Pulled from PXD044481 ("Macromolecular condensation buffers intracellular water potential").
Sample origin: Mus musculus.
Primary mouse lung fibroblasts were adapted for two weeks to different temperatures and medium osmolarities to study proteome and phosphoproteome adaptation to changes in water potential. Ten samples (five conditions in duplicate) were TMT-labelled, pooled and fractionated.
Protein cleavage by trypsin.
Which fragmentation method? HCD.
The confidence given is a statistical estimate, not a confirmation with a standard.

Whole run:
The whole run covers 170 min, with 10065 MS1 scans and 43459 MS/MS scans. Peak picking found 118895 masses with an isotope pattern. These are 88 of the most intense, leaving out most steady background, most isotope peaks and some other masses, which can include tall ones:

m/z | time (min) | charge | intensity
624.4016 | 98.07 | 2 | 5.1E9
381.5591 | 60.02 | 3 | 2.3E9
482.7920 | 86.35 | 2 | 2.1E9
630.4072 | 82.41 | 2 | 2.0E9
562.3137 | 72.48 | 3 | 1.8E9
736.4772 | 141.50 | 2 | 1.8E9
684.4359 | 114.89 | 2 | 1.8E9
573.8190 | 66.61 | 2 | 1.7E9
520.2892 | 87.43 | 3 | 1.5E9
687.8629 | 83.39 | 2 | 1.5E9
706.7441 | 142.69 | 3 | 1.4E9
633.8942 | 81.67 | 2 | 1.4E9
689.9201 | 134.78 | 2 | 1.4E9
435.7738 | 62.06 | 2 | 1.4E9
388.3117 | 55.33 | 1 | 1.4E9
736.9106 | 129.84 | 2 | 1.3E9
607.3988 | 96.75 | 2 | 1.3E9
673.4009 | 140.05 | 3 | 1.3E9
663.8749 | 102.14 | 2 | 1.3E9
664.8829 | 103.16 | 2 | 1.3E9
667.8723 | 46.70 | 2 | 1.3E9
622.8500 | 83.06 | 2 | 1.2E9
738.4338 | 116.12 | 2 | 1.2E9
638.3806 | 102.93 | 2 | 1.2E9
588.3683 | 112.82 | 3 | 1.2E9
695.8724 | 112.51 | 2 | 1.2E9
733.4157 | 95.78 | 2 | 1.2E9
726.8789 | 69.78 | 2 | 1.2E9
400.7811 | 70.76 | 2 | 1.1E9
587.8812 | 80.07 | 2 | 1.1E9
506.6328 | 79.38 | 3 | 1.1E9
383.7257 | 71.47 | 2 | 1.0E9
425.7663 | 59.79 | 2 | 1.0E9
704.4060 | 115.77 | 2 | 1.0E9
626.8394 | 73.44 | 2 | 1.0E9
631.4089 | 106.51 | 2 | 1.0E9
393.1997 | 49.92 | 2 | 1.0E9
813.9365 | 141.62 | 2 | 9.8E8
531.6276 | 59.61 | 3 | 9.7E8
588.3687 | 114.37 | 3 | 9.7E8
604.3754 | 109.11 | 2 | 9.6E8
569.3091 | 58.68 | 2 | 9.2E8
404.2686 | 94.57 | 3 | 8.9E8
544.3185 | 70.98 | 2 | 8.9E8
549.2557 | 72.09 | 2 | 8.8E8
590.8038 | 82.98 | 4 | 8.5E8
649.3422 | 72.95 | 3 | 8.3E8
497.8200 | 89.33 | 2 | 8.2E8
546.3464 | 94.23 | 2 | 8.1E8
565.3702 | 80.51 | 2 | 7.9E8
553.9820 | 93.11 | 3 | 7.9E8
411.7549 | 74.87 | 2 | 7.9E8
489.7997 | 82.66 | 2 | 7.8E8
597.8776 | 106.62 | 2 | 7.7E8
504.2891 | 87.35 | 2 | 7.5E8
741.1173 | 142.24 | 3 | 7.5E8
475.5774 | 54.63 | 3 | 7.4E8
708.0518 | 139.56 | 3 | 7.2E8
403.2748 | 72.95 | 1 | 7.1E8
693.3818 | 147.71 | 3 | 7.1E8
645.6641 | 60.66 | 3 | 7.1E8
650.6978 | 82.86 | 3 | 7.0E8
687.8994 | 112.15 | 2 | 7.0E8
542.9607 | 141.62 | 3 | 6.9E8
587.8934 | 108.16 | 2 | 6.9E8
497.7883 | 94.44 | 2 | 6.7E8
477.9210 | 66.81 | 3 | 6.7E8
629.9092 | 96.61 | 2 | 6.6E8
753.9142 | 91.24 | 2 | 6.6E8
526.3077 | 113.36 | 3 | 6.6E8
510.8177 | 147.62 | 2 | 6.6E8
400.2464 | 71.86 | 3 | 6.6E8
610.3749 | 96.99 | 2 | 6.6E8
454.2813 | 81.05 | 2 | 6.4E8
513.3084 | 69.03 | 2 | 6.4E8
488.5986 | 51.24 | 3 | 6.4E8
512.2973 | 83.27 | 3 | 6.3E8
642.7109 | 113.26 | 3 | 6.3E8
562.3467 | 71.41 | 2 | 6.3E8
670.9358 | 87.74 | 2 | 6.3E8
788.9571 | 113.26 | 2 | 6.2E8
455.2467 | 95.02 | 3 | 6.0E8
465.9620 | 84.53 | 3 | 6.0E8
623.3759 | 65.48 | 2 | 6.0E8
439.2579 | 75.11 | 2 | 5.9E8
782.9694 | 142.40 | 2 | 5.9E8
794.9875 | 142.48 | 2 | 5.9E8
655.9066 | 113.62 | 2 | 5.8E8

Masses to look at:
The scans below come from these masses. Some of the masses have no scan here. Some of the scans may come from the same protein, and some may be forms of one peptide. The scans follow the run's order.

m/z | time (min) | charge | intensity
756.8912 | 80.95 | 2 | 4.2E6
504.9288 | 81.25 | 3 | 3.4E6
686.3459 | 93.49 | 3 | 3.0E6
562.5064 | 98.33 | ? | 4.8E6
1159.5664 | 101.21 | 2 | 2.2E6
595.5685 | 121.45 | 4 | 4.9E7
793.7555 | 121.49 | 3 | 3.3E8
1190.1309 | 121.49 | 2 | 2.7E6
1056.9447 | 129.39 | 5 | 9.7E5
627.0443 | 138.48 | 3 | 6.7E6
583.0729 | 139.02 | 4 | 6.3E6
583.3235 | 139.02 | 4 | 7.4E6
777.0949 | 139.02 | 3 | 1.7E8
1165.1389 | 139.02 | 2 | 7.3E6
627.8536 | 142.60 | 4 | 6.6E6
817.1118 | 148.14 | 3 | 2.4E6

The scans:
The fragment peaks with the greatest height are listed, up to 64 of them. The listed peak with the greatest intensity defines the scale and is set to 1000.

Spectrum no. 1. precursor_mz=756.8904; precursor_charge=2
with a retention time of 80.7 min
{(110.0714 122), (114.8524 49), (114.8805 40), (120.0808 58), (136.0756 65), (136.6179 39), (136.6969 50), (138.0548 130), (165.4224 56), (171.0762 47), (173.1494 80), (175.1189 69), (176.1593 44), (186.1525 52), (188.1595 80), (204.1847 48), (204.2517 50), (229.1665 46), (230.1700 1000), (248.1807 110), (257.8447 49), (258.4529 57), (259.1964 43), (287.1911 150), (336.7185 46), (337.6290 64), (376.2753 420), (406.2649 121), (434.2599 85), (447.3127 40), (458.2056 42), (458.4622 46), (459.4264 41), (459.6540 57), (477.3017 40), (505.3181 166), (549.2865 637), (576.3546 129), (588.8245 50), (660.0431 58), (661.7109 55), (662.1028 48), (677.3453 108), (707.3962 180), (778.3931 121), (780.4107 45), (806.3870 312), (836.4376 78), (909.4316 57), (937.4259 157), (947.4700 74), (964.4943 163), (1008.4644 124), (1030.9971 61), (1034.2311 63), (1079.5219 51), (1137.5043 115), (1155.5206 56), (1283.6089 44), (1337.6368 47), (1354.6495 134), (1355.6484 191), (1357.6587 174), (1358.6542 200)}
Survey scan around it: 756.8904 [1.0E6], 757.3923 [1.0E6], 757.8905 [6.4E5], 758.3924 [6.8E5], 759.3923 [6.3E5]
Top hit: (+229.16)-GFDQEMAEK(+229.16)
Match confidence: firm
Alternatives: none found
Source protein: Thioredoxin reductase 3 (Txnrd3, Q99MD6)
Annotation:
whole tag: 230.1700
b3: 549.2865
y1: 376.2753
b5: 806.3870
y4: 707.3962
y2: 505.3181
y6: 964.4943
b6: 937.4259
b1: 287.1911
y3: 576.3546
b7: 1008.4644
a2: 406.2649
a5: 778.3931
b8: 1137.5043
b4: 677.3453
b2: 434.2599
y5: 836.4376
y6-NH3: 947.4700
imm F: 120.0808
a6: 909.4316
y7: 1079.5219
a1: 259.1964

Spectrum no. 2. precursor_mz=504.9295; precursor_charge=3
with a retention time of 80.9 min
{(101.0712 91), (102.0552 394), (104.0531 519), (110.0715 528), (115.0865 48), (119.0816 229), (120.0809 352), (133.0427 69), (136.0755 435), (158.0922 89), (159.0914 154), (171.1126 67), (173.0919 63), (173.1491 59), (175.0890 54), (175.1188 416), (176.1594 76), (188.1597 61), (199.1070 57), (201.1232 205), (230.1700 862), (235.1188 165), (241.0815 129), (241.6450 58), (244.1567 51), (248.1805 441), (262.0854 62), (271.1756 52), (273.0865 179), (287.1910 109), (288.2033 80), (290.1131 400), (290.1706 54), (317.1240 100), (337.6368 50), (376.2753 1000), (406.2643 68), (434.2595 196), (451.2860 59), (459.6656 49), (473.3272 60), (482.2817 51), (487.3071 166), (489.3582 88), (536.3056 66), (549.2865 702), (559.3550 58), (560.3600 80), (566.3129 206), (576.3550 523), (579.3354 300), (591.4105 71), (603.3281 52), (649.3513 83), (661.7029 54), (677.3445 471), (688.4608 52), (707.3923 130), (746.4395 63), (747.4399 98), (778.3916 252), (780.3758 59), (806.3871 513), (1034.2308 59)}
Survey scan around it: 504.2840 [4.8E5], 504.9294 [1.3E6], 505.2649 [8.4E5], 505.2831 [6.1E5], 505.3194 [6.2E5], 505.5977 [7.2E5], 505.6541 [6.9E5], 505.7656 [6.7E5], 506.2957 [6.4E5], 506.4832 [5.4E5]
Same neutral mass as scan 1, at another charge and at about the same time. Shared peaks include that scan's b1, b2, b3, b4, b5, y1, y3 and y4.
Top hit: (+229.16)-GFDQEMAEK(+229.16)
Match confidence: firm
Alternatives: none found
Source protein: Thioredoxin reductase 3 (Txnrd3, Q99MD6)
Annotation:
y1: 376.2753
whole tag: 230.1700
b3: 549.2865
y3: 576.3550
imm M: 104.0531
b5: 806.3871
b4: 677.3445
imm E: 102.0552
imm F: 120.0809
a5: 778.3916
b2: 434.2595
y2-H2O: 487.3071
y4: 707.3923
b1: 287.1910
imm Q: 101.0712
a4: 649.3513
a2: 406.2643
y2-H2O^2: 244.1567

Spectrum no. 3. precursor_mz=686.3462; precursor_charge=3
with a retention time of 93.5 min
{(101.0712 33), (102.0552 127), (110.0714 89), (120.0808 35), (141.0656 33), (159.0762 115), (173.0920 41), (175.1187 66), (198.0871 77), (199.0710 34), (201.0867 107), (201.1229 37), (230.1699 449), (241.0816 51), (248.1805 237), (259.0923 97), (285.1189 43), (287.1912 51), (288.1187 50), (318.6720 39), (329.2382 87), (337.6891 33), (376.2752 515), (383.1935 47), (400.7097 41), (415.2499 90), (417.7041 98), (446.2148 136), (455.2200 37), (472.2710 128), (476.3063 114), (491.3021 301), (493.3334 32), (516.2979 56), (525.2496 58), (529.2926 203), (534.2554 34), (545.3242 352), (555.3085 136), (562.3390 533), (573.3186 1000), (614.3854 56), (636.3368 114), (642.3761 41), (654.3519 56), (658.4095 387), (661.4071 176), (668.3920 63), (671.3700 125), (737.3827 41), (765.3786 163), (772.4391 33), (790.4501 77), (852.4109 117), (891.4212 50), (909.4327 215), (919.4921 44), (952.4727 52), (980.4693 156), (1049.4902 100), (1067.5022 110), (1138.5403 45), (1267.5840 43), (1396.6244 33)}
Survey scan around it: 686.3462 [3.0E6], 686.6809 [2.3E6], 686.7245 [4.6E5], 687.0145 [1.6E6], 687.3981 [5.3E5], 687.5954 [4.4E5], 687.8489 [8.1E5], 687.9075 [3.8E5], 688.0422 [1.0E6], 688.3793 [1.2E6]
Top hit: (+229.16)-VFC(+57.02)ESGASAEEVADK(+229.16)
Match confidence: firm
Alternatives: none found
Source protein: Threonine synthase-like 1 (Thnsl1, Q8BH55)
Annotation:
y3: 562.3390
y1: 376.2752
whole tag: 230.1699
y2: 491.3021
b6: 909.4327
y4: 661.4071
b4: 765.3786
b7: 980.4693
imm E: 102.0552
b5: 852.4109
b2: 476.3063
b3: 636.3368
b8: 1067.5022
b8-H2O: 1049.4902
b1: 329.2382
y5: 790.4501
a7: 952.4727
b6-H2O: 891.4212
internal SAE: 288.1187
b9: 1138.5403
y6: 919.4921
b10: 1267.5840
a4: 737.3827
imm F: 120.0808
b11: 1396.6244
y5-H2O: 772.4391

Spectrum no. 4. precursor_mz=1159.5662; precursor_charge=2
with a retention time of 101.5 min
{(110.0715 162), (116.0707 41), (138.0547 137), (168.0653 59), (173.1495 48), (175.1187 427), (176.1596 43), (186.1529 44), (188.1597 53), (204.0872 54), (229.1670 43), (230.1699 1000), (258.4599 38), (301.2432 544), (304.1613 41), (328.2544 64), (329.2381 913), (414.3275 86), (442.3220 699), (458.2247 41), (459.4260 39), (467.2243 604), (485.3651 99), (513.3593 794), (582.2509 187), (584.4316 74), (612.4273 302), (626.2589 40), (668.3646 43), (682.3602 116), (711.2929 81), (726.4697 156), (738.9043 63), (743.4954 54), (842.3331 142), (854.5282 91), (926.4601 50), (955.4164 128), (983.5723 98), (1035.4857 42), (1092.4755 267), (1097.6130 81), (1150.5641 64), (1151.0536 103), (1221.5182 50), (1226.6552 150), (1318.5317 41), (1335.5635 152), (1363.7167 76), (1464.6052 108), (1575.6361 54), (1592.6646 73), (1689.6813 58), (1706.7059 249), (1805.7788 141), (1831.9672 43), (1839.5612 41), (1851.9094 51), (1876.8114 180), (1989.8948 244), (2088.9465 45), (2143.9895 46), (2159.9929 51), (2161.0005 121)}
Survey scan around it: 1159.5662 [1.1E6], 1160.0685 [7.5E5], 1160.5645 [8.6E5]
Top hit: (+229.16)-VLAVNQENEHLMEDYER
Match confidence: firm
Alternatives: none found
Source protein: Alpha-actinin-4 (Actn4, P57780)
Annotation:
whole tag: 230.1699
b1: 329.2381
b3: 513.3593
b2: 442.3220
y3: 467.2243
a1: 301.2432
y1: 175.1187
b4: 612.4273
y8: 1092.4755
y13: 1706.7059
y16: 1989.8948
y4: 582.2509
y15: 1876.8114
imm H: 110.0715
b5: 726.4697
y10: 1335.5635
b9: 1226.6552
y6: 842.3331
y14: 1805.7788
y7: 955.4164
b10^2: 682.3602
y11: 1464.6052
parent-NH3^2: 1151.0536
a3: 485.3651
b7: 983.5723
b6: 854.5282
a2: 414.3275
b8: 1097.6130
y5: 711.2929
b10: 1363.7167
a4: 584.4316
y12: 1592.6646
parent-H2O^2: 1150.5641
b11^2: 738.9043
y13-NH3: 1689.6813
y12-NH3: 1575.6361
b14: 1851.9094
y9: 1221.5182
b14^2: 926.4601
y2: 304.1613
y10-NH3: 1318.5317

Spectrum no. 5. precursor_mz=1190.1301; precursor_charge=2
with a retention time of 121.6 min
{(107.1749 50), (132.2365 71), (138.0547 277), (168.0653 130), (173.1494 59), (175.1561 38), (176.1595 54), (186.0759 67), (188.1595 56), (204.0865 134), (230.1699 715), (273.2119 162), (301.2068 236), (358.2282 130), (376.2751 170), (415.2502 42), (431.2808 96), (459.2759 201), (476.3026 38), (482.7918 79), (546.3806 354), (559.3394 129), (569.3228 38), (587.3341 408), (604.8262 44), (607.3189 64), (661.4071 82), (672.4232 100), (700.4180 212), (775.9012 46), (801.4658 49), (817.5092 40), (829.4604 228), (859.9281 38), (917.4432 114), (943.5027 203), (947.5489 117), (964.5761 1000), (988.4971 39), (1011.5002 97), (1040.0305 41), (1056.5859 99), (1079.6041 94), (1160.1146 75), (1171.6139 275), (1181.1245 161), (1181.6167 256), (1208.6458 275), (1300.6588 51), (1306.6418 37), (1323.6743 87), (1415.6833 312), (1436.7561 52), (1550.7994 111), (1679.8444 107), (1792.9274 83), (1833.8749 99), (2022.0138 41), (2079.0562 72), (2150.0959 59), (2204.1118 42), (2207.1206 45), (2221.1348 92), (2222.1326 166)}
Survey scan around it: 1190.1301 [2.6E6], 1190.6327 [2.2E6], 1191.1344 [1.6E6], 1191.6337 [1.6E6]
Top hit: (+229.16)-AGTQIENIDEDFRDGLK(+229.16)
Match confidence: firm
Alternatives: none found
Source protein: Alpha-actinin-4 (Actn4, P57780)
Annotation:
y6: 964.5761
whole tag: 230.1699
b4: 587.3341
y3: 546.3806
b11: 1415.6833
b9: 1171.6139
y8: 1208.6458
parent-NH3^2: 1181.6167
b1: 301.2068
b6: 829.4604
b5: 700.4180
b7: 943.5027
b3: 459.2759
y1: 376.2751
a1: 273.2119
parent-H2O^2: 1181.1245
b2: 358.2282
a4: 559.3394
y6-NH3: 947.5489
b14^2: 917.4432
y11: 1550.7994
y12: 1679.8444
a5: 672.4232
b8: 1056.5859
b14: 1833.8749
a3: 431.2808
y7: 1079.6041
y9: 1323.6743
y13: 1792.9274
y4: 661.4071
y16: 2079.0562
y10: 1436.7561
b10: 1300.6588
a6: 801.4658
y11^2: 775.9012
y8^2: 604.8262
y16^2: 1040.0305
y15: 2022.0138
y5: 817.5092
b13^2: 859.9281
b4-H2O: 569.3228
y9-NH3: 1306.6418

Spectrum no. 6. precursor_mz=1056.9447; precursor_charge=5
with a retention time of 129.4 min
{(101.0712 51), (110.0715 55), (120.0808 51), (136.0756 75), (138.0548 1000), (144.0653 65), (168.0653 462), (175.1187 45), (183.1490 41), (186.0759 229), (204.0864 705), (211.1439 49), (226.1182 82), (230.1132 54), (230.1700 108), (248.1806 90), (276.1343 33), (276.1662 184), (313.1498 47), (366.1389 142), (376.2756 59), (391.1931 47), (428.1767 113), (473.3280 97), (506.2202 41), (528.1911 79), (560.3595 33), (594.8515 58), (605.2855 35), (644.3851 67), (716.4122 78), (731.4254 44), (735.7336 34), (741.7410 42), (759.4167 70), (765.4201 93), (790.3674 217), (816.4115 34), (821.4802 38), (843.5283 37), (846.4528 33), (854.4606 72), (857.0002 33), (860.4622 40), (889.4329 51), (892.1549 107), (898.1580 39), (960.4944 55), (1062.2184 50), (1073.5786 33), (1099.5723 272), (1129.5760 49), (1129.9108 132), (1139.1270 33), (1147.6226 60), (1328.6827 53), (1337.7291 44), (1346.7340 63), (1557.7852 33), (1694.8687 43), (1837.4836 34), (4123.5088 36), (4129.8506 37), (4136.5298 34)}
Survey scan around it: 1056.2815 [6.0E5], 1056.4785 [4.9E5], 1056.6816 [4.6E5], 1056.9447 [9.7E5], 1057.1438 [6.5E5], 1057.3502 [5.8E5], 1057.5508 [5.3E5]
Top hit: unassigned

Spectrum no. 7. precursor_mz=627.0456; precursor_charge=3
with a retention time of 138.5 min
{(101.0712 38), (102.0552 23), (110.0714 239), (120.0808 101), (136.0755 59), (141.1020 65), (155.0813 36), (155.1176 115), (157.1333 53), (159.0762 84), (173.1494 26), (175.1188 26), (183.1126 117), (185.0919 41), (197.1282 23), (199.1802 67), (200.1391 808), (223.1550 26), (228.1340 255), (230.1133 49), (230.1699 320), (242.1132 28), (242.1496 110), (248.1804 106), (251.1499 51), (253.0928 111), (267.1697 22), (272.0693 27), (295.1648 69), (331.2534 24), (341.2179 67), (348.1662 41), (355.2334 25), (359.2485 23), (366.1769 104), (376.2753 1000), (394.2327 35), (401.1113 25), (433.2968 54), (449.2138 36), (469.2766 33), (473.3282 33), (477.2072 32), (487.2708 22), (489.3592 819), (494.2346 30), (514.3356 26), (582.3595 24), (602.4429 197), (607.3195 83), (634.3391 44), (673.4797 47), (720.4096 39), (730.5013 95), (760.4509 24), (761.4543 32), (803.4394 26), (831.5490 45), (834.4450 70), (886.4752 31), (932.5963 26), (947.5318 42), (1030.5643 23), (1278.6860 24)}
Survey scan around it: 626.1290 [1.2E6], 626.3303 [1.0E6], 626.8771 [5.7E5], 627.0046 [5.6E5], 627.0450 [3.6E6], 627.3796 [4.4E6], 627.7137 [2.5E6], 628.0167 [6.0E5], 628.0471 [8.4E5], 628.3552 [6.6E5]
Top hit: NILQLHDLTTGALLK(+229.16)
Match confidence: firm
Alternatives: none found
Source protein: Prolyl endopeptidase (Prep, Q9QUR6)
Annotation:
y1: 376.2753
y2: 489.3592
a2: 200.1391
whole tag: 230.1699
b2: 228.1340
imm H: 110.0714
y3: 602.4429
internal HD: 253.0928
internal LQ: 242.1496
internal LHD: 366.1769
y5: 730.5013
internal TG: 159.0762
b7: 834.4450
b3: 341.2179
internal LH: 251.1499
internal TGA: 230.1133
y4: 673.4797
y6: 831.5490
b8: 947.5318
imm Q: 101.0712
b4: 469.2766
internal QLHD: 494.2346
internal LH-CO: 223.1550
y7: 932.5963
y8-H2O^2: 514.3356
internal ILQ: 355.2334
b5: 582.3595
y1-NH3: 359.2485
b9-H2O: 1030.5643

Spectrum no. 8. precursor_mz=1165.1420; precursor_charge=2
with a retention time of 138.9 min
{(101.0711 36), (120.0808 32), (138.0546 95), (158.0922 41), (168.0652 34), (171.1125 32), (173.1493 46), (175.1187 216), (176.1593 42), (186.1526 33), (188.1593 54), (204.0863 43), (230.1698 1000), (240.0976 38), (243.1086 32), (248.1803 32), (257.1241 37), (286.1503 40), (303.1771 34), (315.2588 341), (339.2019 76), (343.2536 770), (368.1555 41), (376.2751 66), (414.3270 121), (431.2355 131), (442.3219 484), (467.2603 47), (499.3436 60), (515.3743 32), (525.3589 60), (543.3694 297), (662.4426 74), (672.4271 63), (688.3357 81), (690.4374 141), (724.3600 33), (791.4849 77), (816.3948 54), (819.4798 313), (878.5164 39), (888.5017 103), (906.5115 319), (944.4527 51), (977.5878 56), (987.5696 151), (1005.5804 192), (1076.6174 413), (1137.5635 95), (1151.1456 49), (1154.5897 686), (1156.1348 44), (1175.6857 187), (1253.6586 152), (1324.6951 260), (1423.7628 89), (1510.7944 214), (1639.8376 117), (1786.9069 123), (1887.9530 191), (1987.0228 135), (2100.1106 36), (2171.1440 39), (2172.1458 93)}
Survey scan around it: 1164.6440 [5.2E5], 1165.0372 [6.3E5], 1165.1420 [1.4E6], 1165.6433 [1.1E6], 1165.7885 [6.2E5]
Top hit: (+229.16)-LVTFESVAVPLQQGAEQQR
Match confidence: firm
Alternatives: none found
Source protein: Protein transport protein Sec31A (Sec31a, Q3UPL0)
Annotation:
whole tag: 230.1698
b1: 343.2536
y10: 1154.5897
b2: 442.3219
b8: 1076.6174
a1: 315.2588
b6: 906.5115
b5: 819.4798
b3: 543.3694
y12: 1324.6951
y1: 175.1187
y14: 1510.7944
b7: 1005.5804
y17: 1887.9530
b9: 1175.6857
y11: 1253.6586
b7-H2O: 987.5696
b4: 690.4374
y18: 1987.0228
y3: 431.2355
y16: 1786.9069
a2: 414.3270
y15: 1639.8376
b6-H2O: 888.5017
y10-NH3: 1137.5635
y13: 1423.7628
y6: 688.3357
a5: 791.4849
internal PLQ: 339.2019
a4: 662.4426
b4-H2O: 672.4271
b3-H2O: 525.3589
a7: 977.5878
y7: 816.3948
y8: 944.4527
internal PLQQ: 467.2603
parent-H2O^2: 1156.1348
y1-NH3: 158.0922
y2-NH3: 286.1503
a6: 878.5164
internal QQ: 257.1241
imm Q: 101.0711
y2: 303.1771
a3: 515.3743
internal VA: 171.1125
imm F: 120.0808

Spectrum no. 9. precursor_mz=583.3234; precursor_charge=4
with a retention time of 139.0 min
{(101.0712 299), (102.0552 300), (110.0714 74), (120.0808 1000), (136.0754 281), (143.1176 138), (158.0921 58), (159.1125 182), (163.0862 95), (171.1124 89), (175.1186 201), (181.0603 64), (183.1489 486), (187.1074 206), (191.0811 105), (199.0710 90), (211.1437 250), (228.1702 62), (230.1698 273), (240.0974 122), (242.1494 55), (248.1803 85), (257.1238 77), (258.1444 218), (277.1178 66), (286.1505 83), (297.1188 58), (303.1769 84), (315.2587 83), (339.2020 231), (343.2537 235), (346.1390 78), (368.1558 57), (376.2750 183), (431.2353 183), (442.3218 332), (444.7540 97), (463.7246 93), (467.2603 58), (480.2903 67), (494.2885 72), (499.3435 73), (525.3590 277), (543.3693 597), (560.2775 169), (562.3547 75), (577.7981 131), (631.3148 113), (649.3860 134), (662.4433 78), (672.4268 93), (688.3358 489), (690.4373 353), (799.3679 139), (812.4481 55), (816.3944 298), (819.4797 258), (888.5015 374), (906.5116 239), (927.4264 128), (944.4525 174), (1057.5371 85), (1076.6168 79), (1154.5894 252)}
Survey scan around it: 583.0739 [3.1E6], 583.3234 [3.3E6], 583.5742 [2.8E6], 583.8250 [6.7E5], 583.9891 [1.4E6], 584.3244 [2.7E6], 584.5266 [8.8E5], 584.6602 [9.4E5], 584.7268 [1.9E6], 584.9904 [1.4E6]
Top hit: (+229.16)-LVTFESVAVPLQQGAEQQR selected as M+1
Match confidence: firm
Alternatives: none found
Source protein: Protein transport protein Sec31A (Sec31a, Q3UPL0)
Annotation:
imm F: 120.0808
b3: 543.3693
y6: 688.3358
internal PL-CO: 183.1489
b6-H2O: 888.5015
b4: 690.4373
b2: 442.3218
imm E: 102.0552
imm Q: 101.0712
y7: 816.3944
b3-H2O: 525.3590
whole tag: 230.1698
b5: 819.4797
y10: 1154.5894
internal PL: 211.1437
b6: 906.5116
b1: 343.2537
internal PLQ: 339.2020
internal SVA: 258.1444
internal SV: 187.1074
y1: 175.1186
y3: 431.2353
internal SV-CO: 159.1125
y8: 944.4525
y4: 560.2775
y7-NH3: 799.3679
internal VA-CO: 143.1176
y10^2: 577.7981
y8-NH3: 927.4264
y5: 631.3148
b4-H2O: 672.4268
y8-H2O^2: 463.7246
internal VA: 171.1124
y9: 1057.5371
y2: 303.1769
y2-NH3: 286.1505
a1: 315.2587
b8: 1076.6168
a4: 662.4433
internal QQ: 257.1238
internal FE: 277.1178
internal PLQQ: 467.2603
y1-NH3: 158.0921
internal LQ: 242.1494

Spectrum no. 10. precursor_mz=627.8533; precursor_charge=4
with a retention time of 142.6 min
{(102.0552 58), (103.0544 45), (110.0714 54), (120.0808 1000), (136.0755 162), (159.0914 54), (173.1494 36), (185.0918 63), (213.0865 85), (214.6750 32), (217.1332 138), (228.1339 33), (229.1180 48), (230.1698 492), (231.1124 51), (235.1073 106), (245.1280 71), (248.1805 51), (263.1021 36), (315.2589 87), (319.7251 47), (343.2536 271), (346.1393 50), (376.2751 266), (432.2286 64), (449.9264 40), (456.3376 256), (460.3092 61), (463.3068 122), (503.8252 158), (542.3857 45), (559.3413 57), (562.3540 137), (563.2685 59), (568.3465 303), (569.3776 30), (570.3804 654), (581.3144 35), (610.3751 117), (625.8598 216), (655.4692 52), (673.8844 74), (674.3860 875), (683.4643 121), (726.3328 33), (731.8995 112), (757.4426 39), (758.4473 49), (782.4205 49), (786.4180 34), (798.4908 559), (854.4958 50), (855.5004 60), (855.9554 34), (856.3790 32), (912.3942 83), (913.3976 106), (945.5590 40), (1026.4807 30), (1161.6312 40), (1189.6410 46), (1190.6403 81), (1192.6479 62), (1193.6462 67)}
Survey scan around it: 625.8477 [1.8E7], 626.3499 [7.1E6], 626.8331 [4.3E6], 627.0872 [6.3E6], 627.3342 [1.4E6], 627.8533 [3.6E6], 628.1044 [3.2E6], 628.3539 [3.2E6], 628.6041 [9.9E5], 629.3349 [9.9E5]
Top hit: (+229.16)-LINIDFTDPDESK(+229.16)WK(+229.16)
Match confidence: firm
Alternatives: none found
Source protein: Prolyl endopeptidase (Prep, Q9QUR6)
Annotation:
imm F: 120.0808
y7^2: 674.3860
b3: 570.3804
b5: 798.4908
whole tag: 230.1698
y5^2: 568.3465
b1: 343.2536
y1: 376.2751
b2: 456.3376
y6^2: 625.8598
y4^2: 503.8252
y2: 562.3540
b4: 683.4643
y8^2: 731.8995
internal DF-CO: 235.1073
a1: 315.2589
internal DP: 213.0865
internal DP-CO: 185.0918
y3^2: 460.3092
imm E: 102.0552
y5-H2O^2: 559.3413
imm W: 159.0914
a4: 655.4692
y9^2: 782.4205
internal ID: 229.1180
a3: 542.3857
y7^3: 449.9264
b6: 945.5590
b8: 1161.6312
internal DF: 263.1021
y10^2: 855.9554
internal PDESK(+229.16): 786.4180
internal IN: 228.1339

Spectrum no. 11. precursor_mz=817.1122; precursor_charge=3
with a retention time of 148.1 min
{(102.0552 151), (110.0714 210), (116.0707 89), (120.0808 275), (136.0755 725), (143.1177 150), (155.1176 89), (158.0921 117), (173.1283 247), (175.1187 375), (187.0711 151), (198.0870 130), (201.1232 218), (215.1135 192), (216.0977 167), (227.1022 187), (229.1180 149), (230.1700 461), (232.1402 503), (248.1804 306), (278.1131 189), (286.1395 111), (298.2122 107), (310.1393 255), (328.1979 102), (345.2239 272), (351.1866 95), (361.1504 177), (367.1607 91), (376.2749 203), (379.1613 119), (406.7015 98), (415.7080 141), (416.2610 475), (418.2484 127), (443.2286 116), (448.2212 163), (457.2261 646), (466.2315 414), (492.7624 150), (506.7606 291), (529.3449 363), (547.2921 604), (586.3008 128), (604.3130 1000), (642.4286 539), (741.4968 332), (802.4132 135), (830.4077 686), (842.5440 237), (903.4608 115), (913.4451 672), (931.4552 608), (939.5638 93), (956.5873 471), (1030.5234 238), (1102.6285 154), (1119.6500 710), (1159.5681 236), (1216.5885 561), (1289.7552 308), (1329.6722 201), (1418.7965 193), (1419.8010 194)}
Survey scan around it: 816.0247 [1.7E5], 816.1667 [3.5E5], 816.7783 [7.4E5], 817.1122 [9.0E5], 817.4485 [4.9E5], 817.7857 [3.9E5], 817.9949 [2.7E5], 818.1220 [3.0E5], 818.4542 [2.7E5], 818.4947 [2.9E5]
Top hit: (+229.16)-STEGPETVEGIYNTVLLAIGR selected as M+1
Match confidence: firm
Alternatives: none found
Source protein: Thioredoxin reductase 3 (Txnrd3, Q99MD6)
Annotation:
b4: 604.3130
imm Y: 136.0755
y10: 1119.6500
b6: 830.4077
b7-H2O: 913.4451
b7: 931.4552
b3: 547.2921
b10: 1216.5885
y6: 642.4286
y2: 232.1402
y4: 416.2610
y9: 956.5873
whole tag: 230.1700
y1: 175.1187
y5: 529.3449
y7: 741.4968
y12: 1289.7552
y3: 345.2239
internal TV-CO: 173.1283
b8: 1030.5234
y8: 842.5440
b9: 1159.5681
internal TV: 201.1232
b11: 1329.6722
y13 isotope: 1419.8010
y13: 1418.7965
y2-NH3: 215.1135
internal YN: 278.1131
internal PE: 227.1022
internal YNT-H2O: 361.1504
internal NT: 216.0977
internal GIYN: 448.2212
y10-NH3: 1102.6285
internal EG: 187.0711
imm E: 102.0552
internal VE: 229.1180
a6: 802.4132
internal NT-H2O: 198.0870
b4-H2O: 586.3008
b2: 418.2484
internal YNT: 379.1613
y1-NH3: 158.0921
a7: 903.4608
internal VEG: 286.1395
internal LLA: 298.2122
y3-NH3: 328.1979
y9-NH3: 939.5638

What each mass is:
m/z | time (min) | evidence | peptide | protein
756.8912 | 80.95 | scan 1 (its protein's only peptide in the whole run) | (+229.16)-GFDQEMAEK(+229.16) | Txnrd3 (rests on one peptide)
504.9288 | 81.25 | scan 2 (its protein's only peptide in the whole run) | (+229.16)-GFDQEMAEK(+229.16) | Txnrd3 (rests on one peptide)
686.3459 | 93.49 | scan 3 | (+229.16)-VFC(+57.02)ESGASAEEVADK(+229.16) | Thnsl1
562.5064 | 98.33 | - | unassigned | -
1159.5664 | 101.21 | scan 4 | (+229.16)-VLAVNQENEHLMEDYER | Actn4
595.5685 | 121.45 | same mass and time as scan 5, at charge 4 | (+229.16)-AGTQIENIDEDFRDGLK(+229.16) | Actn4
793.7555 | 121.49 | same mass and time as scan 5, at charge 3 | (+229.16)-AGTQIENIDEDFRDGLK(+229.16) | Actn4
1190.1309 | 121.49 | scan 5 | (+229.16)-AGTQIENIDEDFRDGLK(+229.16) | Actn4
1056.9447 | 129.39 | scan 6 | unassigned | -
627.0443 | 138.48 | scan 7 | NILQLHDLTTGALLK(+229.16) | Prep
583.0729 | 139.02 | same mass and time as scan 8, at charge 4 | (+229.16)-LVTFESVAVPLQQGAEQQR | Sec31a
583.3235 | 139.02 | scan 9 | (+229.16)-LVTFESVAVPLQQGAEQQR selected as M+1 | Sec31a
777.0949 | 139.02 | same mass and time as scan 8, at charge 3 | (+229.16)-LVTFESVAVPLQQGAEQQR | Sec31a
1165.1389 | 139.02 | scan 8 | (+229.16)-LVTFESVAVPLQQGAEQQR | Sec31a
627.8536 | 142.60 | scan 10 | (+229.16)-LINIDFTDPDESK(+229.16)WK(+229.16) | Prep
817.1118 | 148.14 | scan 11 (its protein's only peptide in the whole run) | (+229.16)-STEGPETVEGIYNTVLLAIGR selected as M+1 | Txnrd3 (rests on one peptide)

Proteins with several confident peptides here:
- Scans 1, 2 and 11: 2 peptides of Thioredoxin reductase 3 (Txnrd3, Q99MD6). These scans cover residues 380-388 and 426-446 of its 652 residues.
- Scans 4 and 5: 2 peptides of Alpha-actinin-4 (Actn4, P57780). These scans cover residues 68-84 and 285-301 of its 912 residues.
- Scans 7 and 10: 2 peptides of Prolyl endopeptidase (Prep, Q9QUR6). These scans cover residues 313-327 and 359-373 of its 710 residues.